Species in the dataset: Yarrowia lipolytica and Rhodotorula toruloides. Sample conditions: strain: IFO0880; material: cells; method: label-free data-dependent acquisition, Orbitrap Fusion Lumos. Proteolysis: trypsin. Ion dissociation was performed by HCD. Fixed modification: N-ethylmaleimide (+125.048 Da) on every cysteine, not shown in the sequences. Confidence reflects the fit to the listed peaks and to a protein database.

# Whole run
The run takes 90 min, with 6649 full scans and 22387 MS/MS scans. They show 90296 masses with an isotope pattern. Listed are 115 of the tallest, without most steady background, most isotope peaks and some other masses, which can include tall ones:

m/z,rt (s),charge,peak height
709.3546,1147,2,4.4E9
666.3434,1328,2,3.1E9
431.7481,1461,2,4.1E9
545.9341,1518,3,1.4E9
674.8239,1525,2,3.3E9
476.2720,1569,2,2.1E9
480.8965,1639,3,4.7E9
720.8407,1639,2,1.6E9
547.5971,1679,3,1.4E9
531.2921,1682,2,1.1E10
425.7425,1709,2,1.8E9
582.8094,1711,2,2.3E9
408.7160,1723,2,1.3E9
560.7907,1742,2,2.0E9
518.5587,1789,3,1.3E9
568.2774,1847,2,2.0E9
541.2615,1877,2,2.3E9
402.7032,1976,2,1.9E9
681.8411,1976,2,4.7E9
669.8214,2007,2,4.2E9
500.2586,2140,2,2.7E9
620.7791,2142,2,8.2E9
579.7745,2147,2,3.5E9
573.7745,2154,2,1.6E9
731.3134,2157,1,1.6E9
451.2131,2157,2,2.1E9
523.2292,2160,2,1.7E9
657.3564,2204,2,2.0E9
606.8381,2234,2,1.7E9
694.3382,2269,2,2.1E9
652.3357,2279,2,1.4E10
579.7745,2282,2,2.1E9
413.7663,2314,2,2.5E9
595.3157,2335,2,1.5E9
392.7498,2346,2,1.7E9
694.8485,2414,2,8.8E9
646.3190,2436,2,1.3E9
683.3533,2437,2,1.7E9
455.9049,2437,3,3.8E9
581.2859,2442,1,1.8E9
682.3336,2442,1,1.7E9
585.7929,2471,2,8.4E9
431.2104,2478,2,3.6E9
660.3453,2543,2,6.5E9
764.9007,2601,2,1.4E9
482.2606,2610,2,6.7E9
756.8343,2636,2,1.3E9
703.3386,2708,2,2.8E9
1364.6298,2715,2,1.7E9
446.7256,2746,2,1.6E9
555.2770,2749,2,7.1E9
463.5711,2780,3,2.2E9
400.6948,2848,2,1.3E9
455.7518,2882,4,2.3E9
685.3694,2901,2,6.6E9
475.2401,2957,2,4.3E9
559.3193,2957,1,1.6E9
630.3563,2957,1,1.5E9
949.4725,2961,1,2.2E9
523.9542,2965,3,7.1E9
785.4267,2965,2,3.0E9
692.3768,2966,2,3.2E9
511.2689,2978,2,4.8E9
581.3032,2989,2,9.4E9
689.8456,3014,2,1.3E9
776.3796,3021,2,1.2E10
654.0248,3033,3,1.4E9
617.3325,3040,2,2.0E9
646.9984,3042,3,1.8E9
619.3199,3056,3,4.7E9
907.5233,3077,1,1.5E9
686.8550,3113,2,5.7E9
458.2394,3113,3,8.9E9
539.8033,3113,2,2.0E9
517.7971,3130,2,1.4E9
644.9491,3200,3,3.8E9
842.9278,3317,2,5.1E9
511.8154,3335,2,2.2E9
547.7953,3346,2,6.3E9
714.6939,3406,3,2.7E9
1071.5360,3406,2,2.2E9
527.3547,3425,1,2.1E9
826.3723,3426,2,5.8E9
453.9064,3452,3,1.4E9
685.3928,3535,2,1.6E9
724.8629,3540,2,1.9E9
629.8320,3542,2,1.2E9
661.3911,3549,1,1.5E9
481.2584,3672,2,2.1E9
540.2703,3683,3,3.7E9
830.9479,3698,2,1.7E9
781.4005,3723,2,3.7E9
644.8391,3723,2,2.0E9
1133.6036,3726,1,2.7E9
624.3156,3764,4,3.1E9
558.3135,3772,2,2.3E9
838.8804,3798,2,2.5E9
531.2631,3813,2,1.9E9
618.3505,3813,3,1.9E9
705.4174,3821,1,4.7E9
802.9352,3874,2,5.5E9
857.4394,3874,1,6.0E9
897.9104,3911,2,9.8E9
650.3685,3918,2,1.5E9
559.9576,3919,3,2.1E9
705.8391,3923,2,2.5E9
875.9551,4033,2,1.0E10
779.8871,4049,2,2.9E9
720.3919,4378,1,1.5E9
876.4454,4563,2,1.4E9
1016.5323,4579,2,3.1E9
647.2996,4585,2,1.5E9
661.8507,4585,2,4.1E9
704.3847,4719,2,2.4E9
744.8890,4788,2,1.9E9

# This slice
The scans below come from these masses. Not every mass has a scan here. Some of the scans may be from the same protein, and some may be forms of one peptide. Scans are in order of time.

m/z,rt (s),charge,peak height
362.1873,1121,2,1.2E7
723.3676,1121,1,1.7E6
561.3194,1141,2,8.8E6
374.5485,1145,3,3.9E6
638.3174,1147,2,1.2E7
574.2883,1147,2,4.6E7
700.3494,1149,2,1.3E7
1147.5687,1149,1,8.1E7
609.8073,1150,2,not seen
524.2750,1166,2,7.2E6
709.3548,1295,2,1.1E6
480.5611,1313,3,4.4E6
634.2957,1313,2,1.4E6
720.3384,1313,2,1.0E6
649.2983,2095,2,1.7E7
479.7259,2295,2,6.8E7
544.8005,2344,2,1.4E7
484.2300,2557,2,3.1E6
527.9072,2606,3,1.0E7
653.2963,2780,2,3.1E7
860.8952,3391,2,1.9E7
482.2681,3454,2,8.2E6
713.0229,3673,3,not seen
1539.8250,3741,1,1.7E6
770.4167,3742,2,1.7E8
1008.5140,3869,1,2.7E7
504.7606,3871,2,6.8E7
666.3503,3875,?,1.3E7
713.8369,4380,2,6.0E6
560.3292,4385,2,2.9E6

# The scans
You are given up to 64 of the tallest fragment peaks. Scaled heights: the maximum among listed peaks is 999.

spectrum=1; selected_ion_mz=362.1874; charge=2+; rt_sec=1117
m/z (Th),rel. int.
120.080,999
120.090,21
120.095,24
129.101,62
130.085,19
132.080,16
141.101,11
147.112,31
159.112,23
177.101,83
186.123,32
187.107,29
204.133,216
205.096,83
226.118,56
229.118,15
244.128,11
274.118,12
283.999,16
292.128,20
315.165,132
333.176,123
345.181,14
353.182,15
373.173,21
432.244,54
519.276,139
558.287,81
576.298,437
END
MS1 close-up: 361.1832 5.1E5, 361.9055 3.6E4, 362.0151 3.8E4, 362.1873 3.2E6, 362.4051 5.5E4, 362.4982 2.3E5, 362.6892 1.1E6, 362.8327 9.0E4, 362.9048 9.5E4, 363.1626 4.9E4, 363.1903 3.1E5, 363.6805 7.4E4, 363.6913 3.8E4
ID: FGSVEGK, 0.99
From: proline--tRNA ligase (RHTO0S_13e01662g, A0A061BIG2)
Peak labels: 147.112 = y1+; 204.133 = y2+; 333.176 = y3+; 432.244 = y4+; 519.276 = y5+; 576.298 = y6+; 205.096 = b2+; 292.128 = b3+; 129.101 = y1-H2O+; 130.085 = y1-NH3+; 186.123 = y2-H2O+; 187.107 = y2-NH3+; 315.165 = y3-H2O+; 558.287 = y6-H2O+; 274.118 = b3-H2O+; 177.101 = a2+; 353.182 = precursor-H2O++; 226.118 = int(GSV-H2O); 229.118 = int(VE); 244.128 = int(GSV); 373.173 = int(GSVE); 120.080 = imm. F

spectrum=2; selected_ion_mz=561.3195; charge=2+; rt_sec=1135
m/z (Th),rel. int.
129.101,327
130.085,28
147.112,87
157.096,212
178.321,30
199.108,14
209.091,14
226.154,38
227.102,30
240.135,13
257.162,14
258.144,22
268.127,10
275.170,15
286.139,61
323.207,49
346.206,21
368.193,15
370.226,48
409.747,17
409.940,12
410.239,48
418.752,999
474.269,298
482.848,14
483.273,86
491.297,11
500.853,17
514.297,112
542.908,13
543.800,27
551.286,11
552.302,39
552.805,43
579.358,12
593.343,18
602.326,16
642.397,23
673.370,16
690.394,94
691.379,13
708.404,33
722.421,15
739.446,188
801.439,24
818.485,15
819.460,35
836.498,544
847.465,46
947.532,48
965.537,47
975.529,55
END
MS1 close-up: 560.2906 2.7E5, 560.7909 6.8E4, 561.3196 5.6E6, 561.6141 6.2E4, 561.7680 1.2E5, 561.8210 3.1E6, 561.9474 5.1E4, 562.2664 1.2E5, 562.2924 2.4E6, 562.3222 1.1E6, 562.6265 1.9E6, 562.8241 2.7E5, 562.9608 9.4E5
ID: GVEPPKPAAQK, 0.99
From: proline--tRNA ligase (RHTO0S_13e01662g, A0A061BIG2)
Peak labels: 147.112 = y1+; 275.170 = y2+; 346.206 = y3+; 514.297 = y5+; 642.397 = y6+; 739.446 = y7+; 370.226 = y7++; 836.498 = y8+; 418.752 = y8++; 965.537 = y9+; 483.273 = y9++; 157.096 = b2+; 286.139 = b3+; 847.465 = b9+; 975.529 = b10+; 130.085 = y1-NH3+; 257.162 = y2-H2O+; 722.421 = y7-NH3+; 410.239 = y8-NH3++; 947.532 = y9-H2O+; 474.269 = y9-H2O++; 268.127 = b3-H2O+; 129.101 = a2+; 258.144 = a3+; 552.805 = precursor-NH3++; 199.108 = int(EP-CO); 209.091 = int(EP-H2O); 226.154 = int(PK); 227.102 = int(EP); 240.135 = int(PAA); 323.207 = int(PPK); 368.193 = int(PAAQ); 491.297 = int(PPKPA); 593.343 = int(PKPAAQ)

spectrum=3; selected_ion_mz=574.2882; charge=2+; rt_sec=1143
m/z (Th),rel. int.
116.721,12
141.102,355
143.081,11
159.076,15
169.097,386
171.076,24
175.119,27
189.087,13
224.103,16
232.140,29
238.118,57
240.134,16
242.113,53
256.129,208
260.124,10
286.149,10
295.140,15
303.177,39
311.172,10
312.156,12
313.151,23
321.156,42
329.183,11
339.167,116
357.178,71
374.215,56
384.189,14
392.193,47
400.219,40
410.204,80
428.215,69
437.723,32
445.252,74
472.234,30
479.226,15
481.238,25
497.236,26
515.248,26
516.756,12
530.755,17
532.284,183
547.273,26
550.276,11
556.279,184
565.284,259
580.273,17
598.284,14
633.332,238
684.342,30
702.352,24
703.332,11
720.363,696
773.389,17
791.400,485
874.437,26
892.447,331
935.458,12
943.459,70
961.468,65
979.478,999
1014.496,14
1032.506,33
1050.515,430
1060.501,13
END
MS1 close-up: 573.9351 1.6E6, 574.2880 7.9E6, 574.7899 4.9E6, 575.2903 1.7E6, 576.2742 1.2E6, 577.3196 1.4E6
ID: PASTASTSAAAGR, 0.99
From: proline--tRNA ligase (RHTO0S_13e01662g, A0A061BIG2)
Peak labels: 175.119 = y1+; 232.140 = y2+; 303.177 = y3+; 374.215 = y4+; 445.252 = y5+; 532.284 = y6+; 633.332 = y7+; 720.363 = y8+; 791.400 = y9+; 892.447 = y10+; 979.478 = y11+; 1050.515 = y12+; 169.097 = b2+; 256.129 = b3+; 357.178 = b4+; 428.215 = b5+; 515.248 = b6+; 703.332 = b8+; 286.149 = y3-NH3+; 702.352 = y8-H2O+; 773.389 = y9-H2O+; 874.437 = y10-H2O+; 437.723 = y10-H2O++; 961.468 = y11-H2O+; 481.238 = y11-H2O++; 1032.506 = y12-H2O+; 516.756 = y12-H2O++; 238.118 = b3-H2O+; 339.167 = b4-H2O+; 410.204 = b5-H2O+; 497.236 = b6-H2O+; 598.284 = b7-H2O+; 141.102 = a2+; 329.183 = a4+; 400.219 = a5+; 565.284 = precursor-H2O++; 143.081 = int(AA); 159.076 = int(AS); 171.076 = int(ST-H2O); 189.087 = int(ST); 242.113 = int(AST-H2O); 260.124 = int(AST)

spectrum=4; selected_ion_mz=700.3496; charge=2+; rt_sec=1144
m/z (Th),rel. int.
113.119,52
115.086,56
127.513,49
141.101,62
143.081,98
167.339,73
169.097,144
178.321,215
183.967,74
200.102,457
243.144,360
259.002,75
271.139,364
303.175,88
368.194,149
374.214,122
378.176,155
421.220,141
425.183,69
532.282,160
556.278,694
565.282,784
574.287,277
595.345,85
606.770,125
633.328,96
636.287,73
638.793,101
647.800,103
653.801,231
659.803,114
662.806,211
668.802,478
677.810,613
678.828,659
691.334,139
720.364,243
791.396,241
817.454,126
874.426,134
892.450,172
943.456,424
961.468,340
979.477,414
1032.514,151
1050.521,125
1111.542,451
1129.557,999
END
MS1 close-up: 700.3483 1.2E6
ID: AAGAPAS(-h2o)TASTSAAAGR, 0.40 or AAGAPAST(-h2o)ASTSAAAGR, 0.30 or other, 0.30
From: proline--tRNA ligase (RHTO0S_13e01662g, A0A061BIG2), if the peptide is right
Peak labels (best match): 303.175 = y3+; 374.214 = y4+; 532.282 = y6+; 633.328 = y7+; 720.364 = y8+; 791.396 = y9+; 892.450 = y10+; 961.468 = y11+; 1032.514 = y12+; 1129.557 = y13+; 565.282 = y13++; 143.081 = b2+; 200.102 = b3+; 271.139 = b4+; 368.194 = b5+; 874.426 = y10-H2O+; 943.456 = y11-H2O+; 1111.542 = y13-H2O+; 556.278 = y13-H2O++; 421.220 = b6-H2O+; 115.086 = a2+; 243.144 = a4+; 691.334 = precursor-H2O++; 141.101 = int(AP-CO); 169.097 = int(AP)

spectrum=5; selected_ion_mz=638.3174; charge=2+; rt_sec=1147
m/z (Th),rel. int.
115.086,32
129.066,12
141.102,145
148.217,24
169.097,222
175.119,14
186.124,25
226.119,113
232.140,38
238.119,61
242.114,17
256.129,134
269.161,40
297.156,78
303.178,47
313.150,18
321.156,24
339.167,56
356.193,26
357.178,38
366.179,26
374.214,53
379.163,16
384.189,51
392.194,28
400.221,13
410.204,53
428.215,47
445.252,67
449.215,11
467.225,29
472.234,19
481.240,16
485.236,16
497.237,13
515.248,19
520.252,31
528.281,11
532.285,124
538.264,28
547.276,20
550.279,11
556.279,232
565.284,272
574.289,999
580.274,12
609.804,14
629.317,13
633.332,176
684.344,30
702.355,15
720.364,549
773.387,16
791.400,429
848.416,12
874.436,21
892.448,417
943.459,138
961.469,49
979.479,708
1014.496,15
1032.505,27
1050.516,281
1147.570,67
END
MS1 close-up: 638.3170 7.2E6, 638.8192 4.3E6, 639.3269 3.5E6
Relative to scan 3, this peptide measures about 128.06 Da heavier. The two peak together, so the shorter may have broken off the longer in the ion source. Shared peaks include scan 3's y5+, y6+, y7+, y8+, y9+, y10+, y11+ and y12+. Shifted by that mass: scan 3's b2+ to 297.156 (b4+ here), b3+ to 384.189 (b5+ here), b4+ to 485.236 (b6+ here), b5+ to 556.279 (b7+ here).
ID: GAPASTASTSAAAGR, 0.99
From: proline--tRNA ligase (RHTO0S_13e01662g, A0A061BIG2)
Peak labels: 175.119 = y1+; 232.140 = y2+; 303.178 = y3+; 374.214 = y4+; 445.252 = y5+; 532.285 = y6+; 633.332 = y7+; 720.364 = y8+; 791.400 = y9+; 892.448 = y10+; 979.479 = y11+; 1050.516 = y12+; 1147.570 = y13+; 574.289 = y13++; 609.804 = y14++; 129.066 = b2+; 226.119 = b3+; 297.156 = b4+; 384.189 = b5+; 485.236 = b6+; 556.279 = b7+; 702.355 = y8-H2O+; 773.387 = y9-H2O+; 874.436 = y10-H2O+; 961.469 = y11-H2O+; 481.240 = y11-H2O++; 1032.505 = y12-H2O+; 565.284 = y13-H2O++; 366.179 = b5-H2O+; 467.225 = b6-H2O+; 538.264 = b7-H2O+; 269.161 = a4+; 356.193 = a5+; 528.281 = a7+; 629.317 = precursor-H2O++; 141.102 = int(AP-CO); 169.097 = int(AP); 238.119 = int(PAS-H2O); 256.129 = int(PAS); 357.178 = int(PAST); 428.215 = int(PASTA); 515.248 = int(PASTAS)

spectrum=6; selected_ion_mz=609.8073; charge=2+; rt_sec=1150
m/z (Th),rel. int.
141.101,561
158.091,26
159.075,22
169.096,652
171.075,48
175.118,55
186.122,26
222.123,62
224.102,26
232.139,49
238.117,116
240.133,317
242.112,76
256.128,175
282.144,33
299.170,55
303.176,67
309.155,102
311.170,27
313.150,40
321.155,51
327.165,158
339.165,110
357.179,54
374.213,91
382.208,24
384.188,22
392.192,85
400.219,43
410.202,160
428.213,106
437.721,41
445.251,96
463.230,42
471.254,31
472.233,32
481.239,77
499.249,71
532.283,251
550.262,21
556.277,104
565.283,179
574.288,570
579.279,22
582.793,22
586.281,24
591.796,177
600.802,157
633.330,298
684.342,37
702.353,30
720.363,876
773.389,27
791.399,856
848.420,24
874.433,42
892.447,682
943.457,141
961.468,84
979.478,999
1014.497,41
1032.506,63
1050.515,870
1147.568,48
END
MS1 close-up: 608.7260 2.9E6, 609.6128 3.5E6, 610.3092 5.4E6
Against scan 5, the neutral mass is about 57.02 Da lighter. The peaks in common include that scan's y7+, y8+, y9+, y10+, y11+, y12+, y13+ and y13++. Moved by the same mass: scan 5's b3+ to 169.096 (b2+ here), b4+ to 240.133 (b3+ here), b5+ to 327.165 (b4+ here), b6+ to 428.213 (b5+ here), b7+ to 499.249 (b6+ here).
ID: APASTASTSAAAGR, 0.99
From: proline--tRNA ligase (RHTO0S_13e01662g, A0A061BIG2)
Peak labels: 175.118 = y1+; 232.139 = y2+; 303.176 = y3+; 374.213 = y4+; 445.251 = y5+; 532.283 = y6+; 633.330 = y7+; 720.363 = y8+; 791.399 = y9+; 892.447 = y10+; 979.478 = y11+; 1050.515 = y12+; 1147.568 = y13+; 574.288 = y13++; 169.096 = b2+; 240.133 = b3+; 327.165 = b4+; 428.213 = b5+; 499.249 = b6+; 586.281 = b7+; 158.091 = y1-NH3+; 702.353 = y8-H2O+; 773.389 = y9-H2O+; 874.433 = y10-H2O+; 437.721 = y10-H2O++; 961.468 = y11-H2O+; 1032.506 = y12-H2O+; 565.283 = y13-H2O++; 222.123 = b3-H2O+; 309.155 = b4-H2O+; 410.202 = b5-H2O+; 481.239 = b6-H2O+; 141.101 = a2+; 299.170 = a4+; 400.219 = a5+; 471.254 = a6+; 600.802 = precursor-H2O++; 159.075 = int(AS); 238.117 = int(PAS-H2O); 256.128 = int(PAS); 357.179 = int(PAST)

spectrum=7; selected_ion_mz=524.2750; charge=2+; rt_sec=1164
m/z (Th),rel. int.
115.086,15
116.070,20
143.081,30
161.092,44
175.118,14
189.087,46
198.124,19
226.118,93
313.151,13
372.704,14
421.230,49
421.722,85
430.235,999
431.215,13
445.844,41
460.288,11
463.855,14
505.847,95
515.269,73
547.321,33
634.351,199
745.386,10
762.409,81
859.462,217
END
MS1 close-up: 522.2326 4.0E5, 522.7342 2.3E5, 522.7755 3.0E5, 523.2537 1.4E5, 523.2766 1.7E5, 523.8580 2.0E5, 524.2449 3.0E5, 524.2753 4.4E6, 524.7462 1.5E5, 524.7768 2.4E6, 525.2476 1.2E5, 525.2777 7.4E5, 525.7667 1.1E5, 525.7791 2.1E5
ID: STPQSSATLR, 0.99
From: Cytoplasmic protein (FGENESH: predicted gene_12.107, A0A0K3CSC3)
Peak labels: 175.118 = y1+; 460.288 = y4+; 547.321 = y5+; 634.351 = y6+; 762.409 = y7+; 859.462 = y8+; 430.235 = y8++; 189.087 = b2+; 745.386 = y7-NH3+; 372.704 = y7-H2O++; 421.230 = y8-H2O++; 421.722 = y8-NH3++; 161.092 = a2+; 515.269 = precursor-H2O++; 198.124 = int(PQ-CO); 226.118 = int(PQ); 313.151 = int(PQS)

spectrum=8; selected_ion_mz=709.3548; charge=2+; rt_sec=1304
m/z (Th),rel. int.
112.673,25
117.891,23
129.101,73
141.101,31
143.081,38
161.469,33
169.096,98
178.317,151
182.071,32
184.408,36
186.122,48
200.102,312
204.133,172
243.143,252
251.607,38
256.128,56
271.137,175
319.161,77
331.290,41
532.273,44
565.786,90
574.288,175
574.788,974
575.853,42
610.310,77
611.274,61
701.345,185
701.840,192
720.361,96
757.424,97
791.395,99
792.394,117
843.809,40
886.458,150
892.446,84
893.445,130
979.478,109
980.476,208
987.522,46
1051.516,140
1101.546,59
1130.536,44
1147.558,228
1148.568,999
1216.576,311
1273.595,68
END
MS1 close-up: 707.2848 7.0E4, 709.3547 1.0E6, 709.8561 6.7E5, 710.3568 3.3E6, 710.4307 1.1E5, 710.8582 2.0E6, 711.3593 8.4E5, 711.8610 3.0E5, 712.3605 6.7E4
Against scan 5, this peptide measures about 142.07 Da heavier. The peaks in common include scan 5's y6+, y8+, y9+, y10+, y11+, y13+ and y13++. Moved by the same mass: that scan's b2+ to 271.137 (b4+ here).
ID: AAGAPASTASTSAAAGR, 0.99
From: proline--tRNA ligase (RHTO0S_13e01662g, A0A061BIG2)
Peak labels: 532.273 = y6+; 720.361 = y8+; 791.395 = y9+; 892.446 = y10+; 979.478 = y11+; 1147.558 = y13+; 574.288 = y13++; 143.081 = b2+; 200.102 = b3+; 271.137 = b4+; 1130.536 = y13-NH3+; 243.143 = a4+; 256.128 = int(PAS)

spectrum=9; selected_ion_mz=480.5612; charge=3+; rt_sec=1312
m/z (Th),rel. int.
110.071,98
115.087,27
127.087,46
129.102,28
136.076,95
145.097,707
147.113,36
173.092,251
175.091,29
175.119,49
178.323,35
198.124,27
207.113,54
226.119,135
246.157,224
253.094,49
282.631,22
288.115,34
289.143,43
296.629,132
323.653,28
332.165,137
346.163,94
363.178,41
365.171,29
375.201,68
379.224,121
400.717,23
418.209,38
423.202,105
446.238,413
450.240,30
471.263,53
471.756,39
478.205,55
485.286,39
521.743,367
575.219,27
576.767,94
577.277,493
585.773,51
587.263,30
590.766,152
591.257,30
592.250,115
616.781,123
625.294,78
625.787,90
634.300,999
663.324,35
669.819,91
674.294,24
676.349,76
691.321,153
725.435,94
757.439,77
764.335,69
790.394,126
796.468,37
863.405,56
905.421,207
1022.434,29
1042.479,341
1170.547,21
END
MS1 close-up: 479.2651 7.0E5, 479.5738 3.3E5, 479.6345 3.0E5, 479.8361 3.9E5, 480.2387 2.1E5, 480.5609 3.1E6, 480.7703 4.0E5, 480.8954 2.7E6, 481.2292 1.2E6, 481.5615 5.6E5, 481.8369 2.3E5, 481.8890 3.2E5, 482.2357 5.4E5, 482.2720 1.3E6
ID: TAPQHDNVMAEAR, 0.99
From: Pre-mRNA-splicing factor CEF1 (FGENESH: predicted gene_3.423, A0A0K3CFY4)
Peak labels: 175.119 = y1+; 246.157 = y2+; 375.201 = y3+; 446.238 = y4+; 577.277 = y5+; 289.143 = y5++; 676.349 = y6+; 790.394 = y7+; 905.421 = y8+; 1042.479 = y9+; 521.743 = y9++; 1170.547 = y10+; 585.773 = y10++; 634.300 = y11++; 669.819 = y12++; 173.092 = b2+; 764.335 = b7+; 863.405 = b8+; 576.767 = y10-H2O++; 625.294 = y11-H2O++; 625.787 = y11-NH3++; 423.202 = b8-H2O++; 145.097 = a2+; 198.124 = int(PQ-CO); 226.119 = int(PQ); 253.094 = int(HD); 363.178 = int(PQH); 478.205 = int(PQHD); 592.250 = int(PQHDN); 691.321 = int(PQHDNV); 110.071 = imm. H

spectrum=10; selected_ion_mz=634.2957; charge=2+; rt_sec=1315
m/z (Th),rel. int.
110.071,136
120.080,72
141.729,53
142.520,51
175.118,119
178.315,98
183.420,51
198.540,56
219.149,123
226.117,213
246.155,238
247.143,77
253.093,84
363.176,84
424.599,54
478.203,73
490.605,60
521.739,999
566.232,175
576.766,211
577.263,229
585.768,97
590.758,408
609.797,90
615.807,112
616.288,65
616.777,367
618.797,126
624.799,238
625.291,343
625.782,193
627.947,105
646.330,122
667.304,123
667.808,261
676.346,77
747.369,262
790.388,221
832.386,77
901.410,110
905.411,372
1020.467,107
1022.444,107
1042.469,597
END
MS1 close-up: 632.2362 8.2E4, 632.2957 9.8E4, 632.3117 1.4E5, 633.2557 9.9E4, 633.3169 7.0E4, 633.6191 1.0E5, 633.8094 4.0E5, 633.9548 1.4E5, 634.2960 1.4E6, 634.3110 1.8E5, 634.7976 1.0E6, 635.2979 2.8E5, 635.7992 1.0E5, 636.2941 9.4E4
Compared with scan 9, the neutral mass is about 172.08 Da lighter. The two peak together, so the shorter may have broken off the longer in the ion source. Shared peaks include that scan's y1+, y2+, y6+, y7+, y8+, y9+, y9++ and y10++.
ID: PQHDNVMAEAR, 0.99
From: Pre-mRNA-splicing factor CEF1 (FGENESH: predicted gene_3.423, A0A0K3CFY4)
Peak labels: 175.118 = y1+; 246.155 = y2+; 676.346 = y6+; 790.388 = y7+; 905.411 = y8+; 1042.469 = y9+; 521.739 = y9++; 585.768 = y10++; 226.117 = b2+; 363.176 = b3+; 478.203 = b4+; 576.766 = y10-H2O++; 625.291 = precursor-H2O++; 625.782 = precursor-NH3++; 253.093 = int(HD); 110.071 = imm. H; 577.263 = y10-H2O++ iso1

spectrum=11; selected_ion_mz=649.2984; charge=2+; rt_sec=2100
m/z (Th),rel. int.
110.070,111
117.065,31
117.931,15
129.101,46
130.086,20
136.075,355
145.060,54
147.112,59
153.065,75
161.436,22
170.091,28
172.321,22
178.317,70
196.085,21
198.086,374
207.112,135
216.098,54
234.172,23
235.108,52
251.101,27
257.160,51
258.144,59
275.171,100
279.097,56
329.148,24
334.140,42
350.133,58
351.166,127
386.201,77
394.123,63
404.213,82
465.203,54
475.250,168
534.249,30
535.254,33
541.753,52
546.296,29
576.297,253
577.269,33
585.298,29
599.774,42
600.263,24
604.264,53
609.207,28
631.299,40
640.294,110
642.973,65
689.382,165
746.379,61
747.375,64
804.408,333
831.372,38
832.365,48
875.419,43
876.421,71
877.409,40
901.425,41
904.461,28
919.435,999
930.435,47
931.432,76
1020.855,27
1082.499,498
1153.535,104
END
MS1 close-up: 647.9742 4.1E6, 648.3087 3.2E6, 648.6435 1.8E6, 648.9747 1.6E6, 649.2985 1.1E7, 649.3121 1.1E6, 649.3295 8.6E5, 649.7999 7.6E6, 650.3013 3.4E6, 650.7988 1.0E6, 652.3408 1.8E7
ID: GSAYDDLTAEQK, 0.99
From: G-patch domain-containing protein (AAT19DRAFT_10807, A0A2S9ZY14)
Peak labels: 147.112 = y1+; 275.171 = y2+; 404.213 = y3+; 475.250 = y4+; 576.297 = y5+; 689.382 = y6+; 804.408 = y7+; 919.435 = y8+; 1082.499 = y9+; 541.753 = y9++; 1153.535 = y10+; 577.269 = y10++; 145.060 = b2+; 216.098 = b3+; 129.101 = y1-H2O+; 130.086 = y1-NH3+; 257.160 = y2-H2O+; 258.144 = y2-NH3+; 386.201 = y3-H2O+; 901.425 = y8-H2O+; 198.086 = b3-H2O+; 117.065 = a2+; 640.294 = precursor-H2O++; 207.112 = int(AY-CO); 235.108 = int(AY); 251.101 = int(YD-CO); 279.097 = int(YD); 350.133 = int(AYD); 394.123 = int(YDD); 136.075 = imm. Y

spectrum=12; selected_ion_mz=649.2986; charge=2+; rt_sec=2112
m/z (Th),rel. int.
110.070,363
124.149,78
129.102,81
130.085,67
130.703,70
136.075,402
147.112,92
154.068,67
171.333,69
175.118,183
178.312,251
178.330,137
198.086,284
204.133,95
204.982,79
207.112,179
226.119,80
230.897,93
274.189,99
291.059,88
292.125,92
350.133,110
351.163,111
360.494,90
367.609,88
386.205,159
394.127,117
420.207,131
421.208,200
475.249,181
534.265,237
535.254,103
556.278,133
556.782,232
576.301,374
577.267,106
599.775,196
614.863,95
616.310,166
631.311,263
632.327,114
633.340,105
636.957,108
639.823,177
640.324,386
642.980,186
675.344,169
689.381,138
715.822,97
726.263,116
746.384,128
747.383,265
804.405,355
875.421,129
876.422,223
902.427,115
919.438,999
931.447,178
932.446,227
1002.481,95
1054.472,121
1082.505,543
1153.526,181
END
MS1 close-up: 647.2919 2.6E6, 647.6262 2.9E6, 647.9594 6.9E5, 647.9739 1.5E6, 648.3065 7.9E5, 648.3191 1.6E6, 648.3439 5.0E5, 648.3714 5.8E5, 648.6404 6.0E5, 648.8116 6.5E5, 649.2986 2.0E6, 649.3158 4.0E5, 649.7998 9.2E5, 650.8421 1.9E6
The same precursor as scan 11 and at about the same time. The peaks in common include that scan's y4+, y5+, y6+, y7+, y8+, y9+, y10+ and y10++.
ID: GSAYDDLTAEQK, 0.99
From: G-patch domain-containing protein (AAT19DRAFT_10807, A0A2S9ZY14)
Peak labels: 147.112 = y1+; 475.249 = y4+; 576.301 = y5+; 689.381 = y6+; 804.405 = y7+; 919.438 = y8+; 1082.505 = y9+; 1153.526 = y10+; 577.267 = y10++; 129.102 = y1-H2O+; 130.085 = y1-NH3+; 386.205 = y3-H2O+; 902.427 = y8-NH3+; 198.086 = b3-H2O+; 350.133 = int(AYD); 136.075 = imm. Y

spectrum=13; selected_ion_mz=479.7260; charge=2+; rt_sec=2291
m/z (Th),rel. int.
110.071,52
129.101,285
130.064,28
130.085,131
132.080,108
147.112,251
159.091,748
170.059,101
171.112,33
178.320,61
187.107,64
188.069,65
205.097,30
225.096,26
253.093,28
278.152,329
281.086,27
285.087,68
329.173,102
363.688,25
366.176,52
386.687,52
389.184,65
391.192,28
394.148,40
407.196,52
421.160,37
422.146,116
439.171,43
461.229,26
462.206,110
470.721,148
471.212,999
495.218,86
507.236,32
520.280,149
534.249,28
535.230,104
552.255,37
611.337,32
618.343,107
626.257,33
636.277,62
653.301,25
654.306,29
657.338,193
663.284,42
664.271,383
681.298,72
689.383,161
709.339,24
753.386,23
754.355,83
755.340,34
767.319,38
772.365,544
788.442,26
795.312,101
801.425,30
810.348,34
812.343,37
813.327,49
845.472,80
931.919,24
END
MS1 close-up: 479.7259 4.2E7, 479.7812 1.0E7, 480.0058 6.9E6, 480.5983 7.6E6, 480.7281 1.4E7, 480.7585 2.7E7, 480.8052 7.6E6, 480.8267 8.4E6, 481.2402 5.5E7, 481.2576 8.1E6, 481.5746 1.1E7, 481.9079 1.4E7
ID: WDHLEMK, 0.99
From: 40S ribosomal protein s20 (FGENESH: predicted gene_11.321, A0A061B3U3)
Peak labels: 147.112 = y1+; 278.152 = y2+; 407.196 = y3+; 520.280 = y4+; 657.338 = y5+; 329.173 = y5++; 772.365 = y6+; 386.687 = y6++; 439.171 = b3+; 552.255 = b4+; 681.298 = b5+; 812.343 = b6+; 129.101 = y1-H2O+; 130.085 = y1-NH3+; 389.184 = y3-H2O+; 754.355 = y6-H2O+; 755.340 = y6-NH3+; 421.160 = b3-H2O+; 534.249 = b4-H2O+; 663.284 = b5-H2O+; 653.301 = a5+; 470.721 = precursor-H2O++; 471.212 = precursor-NH3++; 225.096 = int(DH-CO); 253.093 = int(DH); 366.176 = int(DHL); 495.218 = int(DHLE); 110.071 = imm. H; 159.091 = imm. W

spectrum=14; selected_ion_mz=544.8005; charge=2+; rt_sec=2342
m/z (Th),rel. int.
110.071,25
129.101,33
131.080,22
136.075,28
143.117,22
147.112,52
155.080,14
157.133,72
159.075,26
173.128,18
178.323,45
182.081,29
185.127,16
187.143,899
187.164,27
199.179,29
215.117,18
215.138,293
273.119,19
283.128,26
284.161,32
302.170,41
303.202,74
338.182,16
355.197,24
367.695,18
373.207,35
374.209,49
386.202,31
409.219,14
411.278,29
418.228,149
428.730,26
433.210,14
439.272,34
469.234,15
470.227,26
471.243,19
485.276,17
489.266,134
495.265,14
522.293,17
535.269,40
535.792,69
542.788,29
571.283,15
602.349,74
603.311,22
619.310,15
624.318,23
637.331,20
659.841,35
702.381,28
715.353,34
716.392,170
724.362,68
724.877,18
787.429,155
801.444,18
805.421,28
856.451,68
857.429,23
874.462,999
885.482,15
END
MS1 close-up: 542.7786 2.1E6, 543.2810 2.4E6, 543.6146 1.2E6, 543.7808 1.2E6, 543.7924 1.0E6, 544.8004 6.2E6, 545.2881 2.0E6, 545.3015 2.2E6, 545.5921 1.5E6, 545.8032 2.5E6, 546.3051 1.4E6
ID: no confident match

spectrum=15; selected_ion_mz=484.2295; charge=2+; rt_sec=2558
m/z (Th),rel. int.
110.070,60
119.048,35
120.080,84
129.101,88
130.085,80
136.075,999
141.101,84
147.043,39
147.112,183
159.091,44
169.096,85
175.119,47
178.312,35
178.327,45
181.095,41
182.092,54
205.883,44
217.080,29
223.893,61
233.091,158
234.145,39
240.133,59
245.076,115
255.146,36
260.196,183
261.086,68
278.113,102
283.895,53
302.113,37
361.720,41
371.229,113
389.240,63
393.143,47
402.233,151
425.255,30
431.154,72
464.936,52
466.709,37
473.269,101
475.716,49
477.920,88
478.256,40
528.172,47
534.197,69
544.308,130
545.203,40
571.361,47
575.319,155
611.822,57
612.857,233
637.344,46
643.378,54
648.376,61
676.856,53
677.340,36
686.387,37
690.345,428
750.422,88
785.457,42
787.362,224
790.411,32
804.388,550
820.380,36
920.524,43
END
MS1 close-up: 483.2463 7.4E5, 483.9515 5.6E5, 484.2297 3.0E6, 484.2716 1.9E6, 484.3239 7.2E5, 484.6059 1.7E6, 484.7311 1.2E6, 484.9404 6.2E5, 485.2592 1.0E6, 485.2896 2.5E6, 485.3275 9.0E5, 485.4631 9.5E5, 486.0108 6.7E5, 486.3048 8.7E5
ID: YNDWELK, 0.99
From: proline--tRNA ligase (RHTO0S_13e01662g, A0A061BIG2)
Peak labels: 147.112 = y1+; 260.196 = y2+; 389.240 = y3+; 575.319 = y4+; 690.345 = y5+; 804.388 = y6+; 278.113 = b2+; 393.143 = b3+; 129.101 = y1-H2O+; 130.085 = y1-NH3+; 371.229 = y3-H2O+; 787.362 = y6-NH3+; 261.086 = b2-NH3+; 475.716 = precursor-NH3++; 302.113 = int(DW); 431.154 = int(DWE); 136.075 = imm. Y; 159.091 = imm. W

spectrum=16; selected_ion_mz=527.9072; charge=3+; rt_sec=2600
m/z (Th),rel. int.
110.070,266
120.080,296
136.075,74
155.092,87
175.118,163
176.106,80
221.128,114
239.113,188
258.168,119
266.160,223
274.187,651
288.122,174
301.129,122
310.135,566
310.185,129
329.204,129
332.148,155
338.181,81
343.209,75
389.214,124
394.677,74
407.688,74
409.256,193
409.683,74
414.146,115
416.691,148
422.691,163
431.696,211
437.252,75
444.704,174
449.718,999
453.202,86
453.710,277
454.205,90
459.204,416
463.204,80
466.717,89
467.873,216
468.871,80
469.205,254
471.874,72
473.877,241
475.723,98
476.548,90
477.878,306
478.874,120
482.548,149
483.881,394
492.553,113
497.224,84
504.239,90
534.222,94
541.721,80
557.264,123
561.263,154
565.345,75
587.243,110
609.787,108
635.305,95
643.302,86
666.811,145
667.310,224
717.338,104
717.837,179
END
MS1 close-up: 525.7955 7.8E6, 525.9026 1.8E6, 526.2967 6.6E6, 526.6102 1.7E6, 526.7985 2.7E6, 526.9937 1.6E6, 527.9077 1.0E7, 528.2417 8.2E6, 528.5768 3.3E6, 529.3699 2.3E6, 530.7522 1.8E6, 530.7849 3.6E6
ID: unidentified

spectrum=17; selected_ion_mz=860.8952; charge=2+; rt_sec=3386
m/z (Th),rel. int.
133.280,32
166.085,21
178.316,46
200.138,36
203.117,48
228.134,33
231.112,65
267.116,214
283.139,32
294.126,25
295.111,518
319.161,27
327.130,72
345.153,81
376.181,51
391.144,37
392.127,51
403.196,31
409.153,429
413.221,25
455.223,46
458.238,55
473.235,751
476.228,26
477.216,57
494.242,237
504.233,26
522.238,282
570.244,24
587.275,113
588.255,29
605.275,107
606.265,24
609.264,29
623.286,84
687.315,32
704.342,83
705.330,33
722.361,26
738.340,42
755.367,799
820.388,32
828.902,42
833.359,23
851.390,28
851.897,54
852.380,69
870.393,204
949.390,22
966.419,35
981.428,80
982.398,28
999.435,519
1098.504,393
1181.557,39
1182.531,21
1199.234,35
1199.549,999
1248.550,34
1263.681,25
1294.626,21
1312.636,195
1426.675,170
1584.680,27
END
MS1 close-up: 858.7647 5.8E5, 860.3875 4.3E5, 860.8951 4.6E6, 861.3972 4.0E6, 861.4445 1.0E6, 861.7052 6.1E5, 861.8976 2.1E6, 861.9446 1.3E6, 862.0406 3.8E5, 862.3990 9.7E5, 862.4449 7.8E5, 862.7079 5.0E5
ID: M(ox)FNITVEDPANPGGDK, 0.99
From: proline--tRNA ligase (RHTO0S_13e01662g, A0A061BIG2)
Peak labels: 319.161 = y3+; 376.181 = y4+; 473.235 = y5+; 587.275 = y6+; 755.367 = y8+; 870.393 = y9+; 999.435 = y10+; 1098.504 = y11+; 1199.549 = y12+; 1312.636 = y13+; 1426.675 = y14+; 295.111 = b2+; 409.153 = b3+; 522.238 = b4+; 623.286 = b5+; 851.390 = b7+; 966.419 = b8+; 1248.550 = b11+; 455.223 = y5-H2O+; 738.340 = y8-NH3+; 981.428 = y10-H2O+; 1182.531 = y12-NH3+; 1294.626 = y13-H2O+; 231.112 = b2-CH4SO+; 345.153 = b3-CH4SO+; 391.144 = b3-H2O+; 392.127 = b3-NH3+; 458.238 = b4-CH4SO+; 605.275 = b5-H2O+; 704.342 = b6-H2O+; 705.330 = b6-NH3+; 949.390 = b8-NH3+; 267.116 = a2+; 494.242 = a4+; 852.380 = precursor-NH3++; 200.138 = int(NI-CO); 228.134 = int(NI); 283.139 = int(PAN); 327.130 = int(PGGD)

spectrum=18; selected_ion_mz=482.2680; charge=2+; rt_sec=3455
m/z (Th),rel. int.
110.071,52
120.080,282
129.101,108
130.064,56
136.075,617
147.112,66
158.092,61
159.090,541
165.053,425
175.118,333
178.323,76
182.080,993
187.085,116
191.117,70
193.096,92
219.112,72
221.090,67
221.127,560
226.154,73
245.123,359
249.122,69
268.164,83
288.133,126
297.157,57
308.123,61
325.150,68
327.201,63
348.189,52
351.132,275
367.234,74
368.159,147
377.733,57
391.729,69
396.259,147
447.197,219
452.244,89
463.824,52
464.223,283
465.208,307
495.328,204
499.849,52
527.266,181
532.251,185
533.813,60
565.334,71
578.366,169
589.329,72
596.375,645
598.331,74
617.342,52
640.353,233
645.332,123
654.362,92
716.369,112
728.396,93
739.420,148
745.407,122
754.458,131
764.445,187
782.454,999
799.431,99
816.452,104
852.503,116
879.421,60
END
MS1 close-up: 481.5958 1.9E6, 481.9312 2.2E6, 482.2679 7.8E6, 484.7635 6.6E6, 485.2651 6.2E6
ID: KPGIVTWY, 0.98
From: cysteine--tRNA ligase (FGENESH: predicted gene_11.147, A0A0K3CMW0)
Peak labels: 182.080 = y1+; 368.159 = y2+; 226.154 = b2+; 396.259 = b4+; 495.328 = b5+; 596.375 = b6+; 782.454 = b7+; 391.729 = b7++; 578.366 = b6-H2O+; 764.445 = b7-H2O+; 754.458 = a7+; 268.164 = int(PGI); 288.133 = int(TW); 367.234 = int(PGIV); 654.362 = int(PGIVTW); 136.075 = imm. Y; 159.090 = imm. W

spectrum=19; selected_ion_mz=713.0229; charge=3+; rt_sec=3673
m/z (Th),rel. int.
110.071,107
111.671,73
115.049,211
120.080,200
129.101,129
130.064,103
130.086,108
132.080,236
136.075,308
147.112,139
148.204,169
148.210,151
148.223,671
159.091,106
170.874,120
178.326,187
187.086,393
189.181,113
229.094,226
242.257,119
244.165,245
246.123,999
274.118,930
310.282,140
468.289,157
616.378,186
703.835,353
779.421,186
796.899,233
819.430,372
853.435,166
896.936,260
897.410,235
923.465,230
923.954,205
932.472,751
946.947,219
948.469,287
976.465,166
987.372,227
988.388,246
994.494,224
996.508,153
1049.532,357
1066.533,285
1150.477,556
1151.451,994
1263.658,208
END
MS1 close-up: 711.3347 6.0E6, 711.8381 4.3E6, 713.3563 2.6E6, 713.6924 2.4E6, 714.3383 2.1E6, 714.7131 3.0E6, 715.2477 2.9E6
ID: SWGTLSNGALTTESTYIHAK, 0.90
From: Phospholipase D1 (AAT19DRAFT_14023, A0A2T0AAG6)
Peak labels: 147.112 = y1+; 468.289 = y4+; 819.430 = y7+; 948.469 = y8+; 1049.532 = y9+; 1263.658 = y11+; 796.899 = y15++; 853.435 = y16++; 932.472 = y18++; 274.118 = b2+; 129.101 = y1-H2O+; 130.086 = y1-NH3+; 923.465 = y18-H2O++; 923.954 = y18-NH3++; 246.123 = a2+; 110.071 = imm. H; 136.075 = imm. Y; 159.091 = imm. W

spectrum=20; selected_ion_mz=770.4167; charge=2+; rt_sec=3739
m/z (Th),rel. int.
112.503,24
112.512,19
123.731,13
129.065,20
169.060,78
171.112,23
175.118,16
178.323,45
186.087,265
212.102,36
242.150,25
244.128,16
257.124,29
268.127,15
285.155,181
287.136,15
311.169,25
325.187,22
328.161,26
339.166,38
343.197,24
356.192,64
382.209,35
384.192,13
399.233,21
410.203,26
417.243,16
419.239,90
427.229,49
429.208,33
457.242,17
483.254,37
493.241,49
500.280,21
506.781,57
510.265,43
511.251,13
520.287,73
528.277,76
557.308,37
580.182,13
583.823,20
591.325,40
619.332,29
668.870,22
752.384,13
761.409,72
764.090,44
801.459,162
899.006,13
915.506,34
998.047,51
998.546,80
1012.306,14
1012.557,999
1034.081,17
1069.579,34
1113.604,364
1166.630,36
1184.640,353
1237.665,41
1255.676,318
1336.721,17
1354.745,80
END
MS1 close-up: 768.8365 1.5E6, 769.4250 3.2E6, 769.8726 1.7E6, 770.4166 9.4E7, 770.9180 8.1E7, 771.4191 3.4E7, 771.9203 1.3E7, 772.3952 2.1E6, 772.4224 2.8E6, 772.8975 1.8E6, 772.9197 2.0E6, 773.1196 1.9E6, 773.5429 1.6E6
ID: GQVAATPNPLATPFR, 0.99
From: Pre-mRNA-splicing factor CEF1 (FGENESH: predicted gene_3.423, A0A0K3CFY4)
Peak labels: 175.118 = y1+; 419.239 = y3+; 520.287 = y4+; 591.325 = y5+; 801.459 = y7+; 915.506 = y8+; 1012.557 = y9+; 506.781 = y9++; 1113.604 = y10+; 557.308 = y10++; 1184.640 = y11+; 1255.676 = y12+; 1354.745 = y13+; 186.087 = b2+; 285.155 = b3+; 356.192 = b4+; 427.229 = b5+; 528.277 = b6+; 1166.630 = y11-H2O+; 583.823 = y11-H2O++; 1237.665 = y12-H2O+; 619.332 = y12-H2O++; 668.870 = y13-H2O++; 169.060 = b2-NH3+; 268.127 = b3-NH3+; 339.166 = b4-NH3+; 410.203 = b5-NH3+; 510.265 = b6-H2O+; 511.251 = b6-NH3+; 399.233 = a5+; 500.280 = a6+; 761.409 = precursor-H2O++; 171.112 = int(VA); 212.102 = int(PN); 242.150 = int(VAA); 244.128 = int(AAT); 325.187 = int(NPL); 343.197 = int(VAAT)

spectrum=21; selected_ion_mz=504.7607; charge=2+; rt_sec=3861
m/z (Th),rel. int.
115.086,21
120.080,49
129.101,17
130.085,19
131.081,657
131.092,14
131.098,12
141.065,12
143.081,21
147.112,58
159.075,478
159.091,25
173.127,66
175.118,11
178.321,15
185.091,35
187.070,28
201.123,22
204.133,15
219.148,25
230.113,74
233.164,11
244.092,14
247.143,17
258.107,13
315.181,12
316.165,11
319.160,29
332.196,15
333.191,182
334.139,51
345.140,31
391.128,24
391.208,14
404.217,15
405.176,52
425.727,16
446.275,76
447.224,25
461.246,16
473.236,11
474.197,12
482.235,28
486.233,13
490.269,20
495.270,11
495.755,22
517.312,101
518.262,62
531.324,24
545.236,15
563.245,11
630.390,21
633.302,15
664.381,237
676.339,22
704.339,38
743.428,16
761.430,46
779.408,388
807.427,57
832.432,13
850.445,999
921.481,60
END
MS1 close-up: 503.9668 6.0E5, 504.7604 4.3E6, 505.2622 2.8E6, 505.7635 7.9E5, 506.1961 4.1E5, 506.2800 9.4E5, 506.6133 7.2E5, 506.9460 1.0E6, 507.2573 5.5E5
ID: SAADFALWK, 0.99
From: cysteine--tRNA ligase (FGENESH: predicted gene_11.147, A0A0K3CMW0)
Peak labels: 147.112 = y1+; 333.191 = y2+; 446.275 = y3+; 517.312 = y4+; 664.381 = y5+; 779.408 = y6+; 850.445 = y7+; 425.727 = y7++; 921.481 = y8+; 461.246 = y8++; 159.075 = b2+; 230.113 = b3+; 345.140 = b4+; 563.245 = b6+; 129.101 = y1-H2O+; 130.085 = y1-NH3+; 315.181 = y2-H2O+; 316.165 = y2-NH3+; 832.432 = y7-H2O+; 141.065 = b2-H2O+; 474.197 = b5-H2O+; 545.236 = b6-H2O+; 131.081 = a2+; 495.755 = precursor-H2O++; 115.086 = int(AA-CO); 143.081 = int(AA); 187.070 = int(AD); 258.107 = int(AAD); 332.196 = int(FAL); 334.139 = int(ADF); 405.176 = int(AADF); 447.224 = int(DFAL); 120.080 = imm. F; 159.091 = imm. W

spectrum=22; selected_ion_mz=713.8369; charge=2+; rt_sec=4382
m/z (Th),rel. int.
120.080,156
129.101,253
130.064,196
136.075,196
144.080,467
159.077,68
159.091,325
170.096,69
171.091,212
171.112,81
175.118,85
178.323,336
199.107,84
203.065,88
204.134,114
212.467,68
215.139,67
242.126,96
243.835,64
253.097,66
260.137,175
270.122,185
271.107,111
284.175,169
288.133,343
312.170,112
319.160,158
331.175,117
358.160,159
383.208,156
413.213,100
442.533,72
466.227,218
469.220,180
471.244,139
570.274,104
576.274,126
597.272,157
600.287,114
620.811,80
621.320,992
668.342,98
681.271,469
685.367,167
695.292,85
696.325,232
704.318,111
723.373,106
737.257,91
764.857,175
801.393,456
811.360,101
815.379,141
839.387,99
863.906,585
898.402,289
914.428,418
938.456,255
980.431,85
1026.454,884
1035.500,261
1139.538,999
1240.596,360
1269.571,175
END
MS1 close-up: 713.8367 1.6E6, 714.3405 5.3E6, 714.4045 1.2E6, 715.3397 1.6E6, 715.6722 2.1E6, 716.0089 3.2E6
ID: WTLGASDVMFN(deam)GK, 0.99
From: Tafazzin family protein (AAT19DRAFT_16474, A0A2T0A3H4)
Peak labels: 204.134 = y2+; 319.160 = y3+; 466.227 = y4+; 597.272 = y5+; 696.325 = y6+; 811.360 = y7+; 898.402 = y8+; 1026.454 = y10+; 1139.538 = y11+; 570.274 = y11++; 1240.596 = y12+; 288.133 = b2+; 129.101 = y1-H2O+; 270.122 = b2-H2O+; 383.208 = b3-H2O+; 260.137 = a2+; 120.080 = imm. F; 159.091 = imm. W

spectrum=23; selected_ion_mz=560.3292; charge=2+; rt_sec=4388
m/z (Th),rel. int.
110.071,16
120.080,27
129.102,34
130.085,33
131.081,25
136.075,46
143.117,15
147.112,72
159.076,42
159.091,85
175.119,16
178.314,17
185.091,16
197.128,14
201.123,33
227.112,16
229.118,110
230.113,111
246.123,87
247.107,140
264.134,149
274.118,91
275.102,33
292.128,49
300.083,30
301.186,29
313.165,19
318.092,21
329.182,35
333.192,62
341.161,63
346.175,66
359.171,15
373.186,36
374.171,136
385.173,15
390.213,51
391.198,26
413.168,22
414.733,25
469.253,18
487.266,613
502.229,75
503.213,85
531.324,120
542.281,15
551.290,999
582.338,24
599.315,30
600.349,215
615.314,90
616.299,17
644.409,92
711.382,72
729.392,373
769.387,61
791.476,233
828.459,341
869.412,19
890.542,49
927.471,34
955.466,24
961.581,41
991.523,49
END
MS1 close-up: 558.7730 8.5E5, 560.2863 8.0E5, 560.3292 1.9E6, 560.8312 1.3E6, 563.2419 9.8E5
ID: SAAVFLGSLVR, 0.99
From: RNA polymerase II assembly factor Rtp1 C-terminal domain-containing protein (AAT19DRAFT_9401, A0A2T0A235)
Peak labels: 175.119 = y1+; 531.324 = y5+; 644.409 = y6+; 791.476 = y7+; 890.542 = y8+; 961.581 = y9+; 159.076 = b2+; 230.113 = b3+; 329.182 = b4+; 828.459 = b9-H2O+; 131.081 = a2+; 301.186 = a4+; 120.080 = imm. F

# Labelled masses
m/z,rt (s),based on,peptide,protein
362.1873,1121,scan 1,FGSVEGK,proline--tRNA ligase (A0A061BIG2)
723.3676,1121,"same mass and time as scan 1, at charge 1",FGSVEGK,proline--tRNA ligase (A0A061BIG2)
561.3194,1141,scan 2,GVEPPKPAAQK,proline--tRNA ligase (A0A061BIG2)
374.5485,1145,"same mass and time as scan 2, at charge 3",GVEPPKPAAQK,proline--tRNA ligase (A0A061BIG2)
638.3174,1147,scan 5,GAPASTASTSAAAGR,proline--tRNA ligase (A0A061BIG2)
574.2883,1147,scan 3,PASTASTSAAAGR,proline--tRNA ligase (A0A061BIG2)
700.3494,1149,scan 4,AAGAPAS(-h2o)TASTSAAAGR (only a guess),"proline--tRNA ligase (A0A061BIG2), if the peptide is right"
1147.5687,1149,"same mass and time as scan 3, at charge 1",PASTASTSAAAGR,proline--tRNA ligase (A0A061BIG2)
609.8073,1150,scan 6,APASTASTSAAAGR,proline--tRNA ligase (A0A061BIG2)
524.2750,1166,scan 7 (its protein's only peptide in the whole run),STPQSSATLR,Cytoplasmic protein (A0A0K3CSC3) (rests on one peptide)
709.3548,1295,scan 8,AAGAPASTASTSAAAGR,proline--tRNA ligase (A0A061BIG2)
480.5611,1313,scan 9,TAPQHDNVMAEAR,Pre-mRNA-splicing factor CEF1 (A0A0K3CFY4)
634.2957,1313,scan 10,PQHDNVMAEAR,Pre-mRNA-splicing factor CEF1 (A0A0K3CFY4)
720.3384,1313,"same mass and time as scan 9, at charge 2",TAPQHDNVMAEAR,Pre-mRNA-splicing factor CEF1 (A0A0K3CFY4)
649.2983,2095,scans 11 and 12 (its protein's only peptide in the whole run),GSAYDDLTAEQK,G-patch domain-containing protein (A0A2S9ZY14) (rests on one peptide)
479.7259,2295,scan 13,WDHLEMK,40S ribosomal protein s20 (A0A061B3U3)
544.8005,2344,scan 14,unassigned,-
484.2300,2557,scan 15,YNDWELK,proline--tRNA ligase (A0A061BIG2)
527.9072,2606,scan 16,unassigned,-
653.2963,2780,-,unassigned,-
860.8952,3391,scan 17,M(ox)FNITVEDPANPGGDK,proline--tRNA ligase (A0A061BIG2)
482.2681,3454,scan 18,KPGIVTWY,cysteine--tRNA ligase (A0A0K3CMW0)
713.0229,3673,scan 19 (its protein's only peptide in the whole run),SWGTLSNGALTTESTYIHAK,Phospholipase D1 (A0A2T0AAG6) (rests on one peptide)
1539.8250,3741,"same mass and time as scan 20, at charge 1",GQVAATPNPLATPFR,Pre-mRNA-splicing factor CEF1 (A0A0K3CFY4)
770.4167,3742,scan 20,GQVAATPNPLATPFR,Pre-mRNA-splicing factor CEF1 (A0A0K3CFY4)
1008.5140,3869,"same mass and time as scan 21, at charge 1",SAADFALWK,cysteine--tRNA ligase (A0A0K3CMW0)
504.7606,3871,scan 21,SAADFALWK,cysteine--tRNA ligase (A0A0K3CMW0)
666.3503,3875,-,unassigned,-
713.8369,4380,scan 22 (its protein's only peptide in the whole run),WTLGASDVMFN(deam)GK,Tafazzin family protein (A0A2T0A3H4) (rests on one peptide)
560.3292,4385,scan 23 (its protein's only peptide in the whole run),SAAVFLGSLVR,RNA polymerase II assembly factor Rtp1 C-terminal domain-containing protein (A0A2T0A235) (rests on one peptide)

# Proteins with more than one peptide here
- Scans 1, 2, 3, 5, 6, 8, 15 and 17: 8 peptides of proline--tRNA ligase (RHTO0S_13e01662g, A0A061BIG2). These scans cover residues 166-193, 445-460, 550-556 and 686-692 of its 711 residues. Scan 4 may belong here too.
- Scans 9, 10 and 20: 3 peptides of Pre-mRNA-splicing factor CEF1 (FGENESH: predicted gene_3.423, A0A0K3CFY4). These scans cover residues 370-382 and 418-432 of its 838 residues.
- Scans 18 and 21: 2 peptides of cysteine--tRNA ligase (FGENESH: predicted gene_11.147, A0A0K3CMW0). These scans cover residues 25-32 and 337-345 of its 779 residues.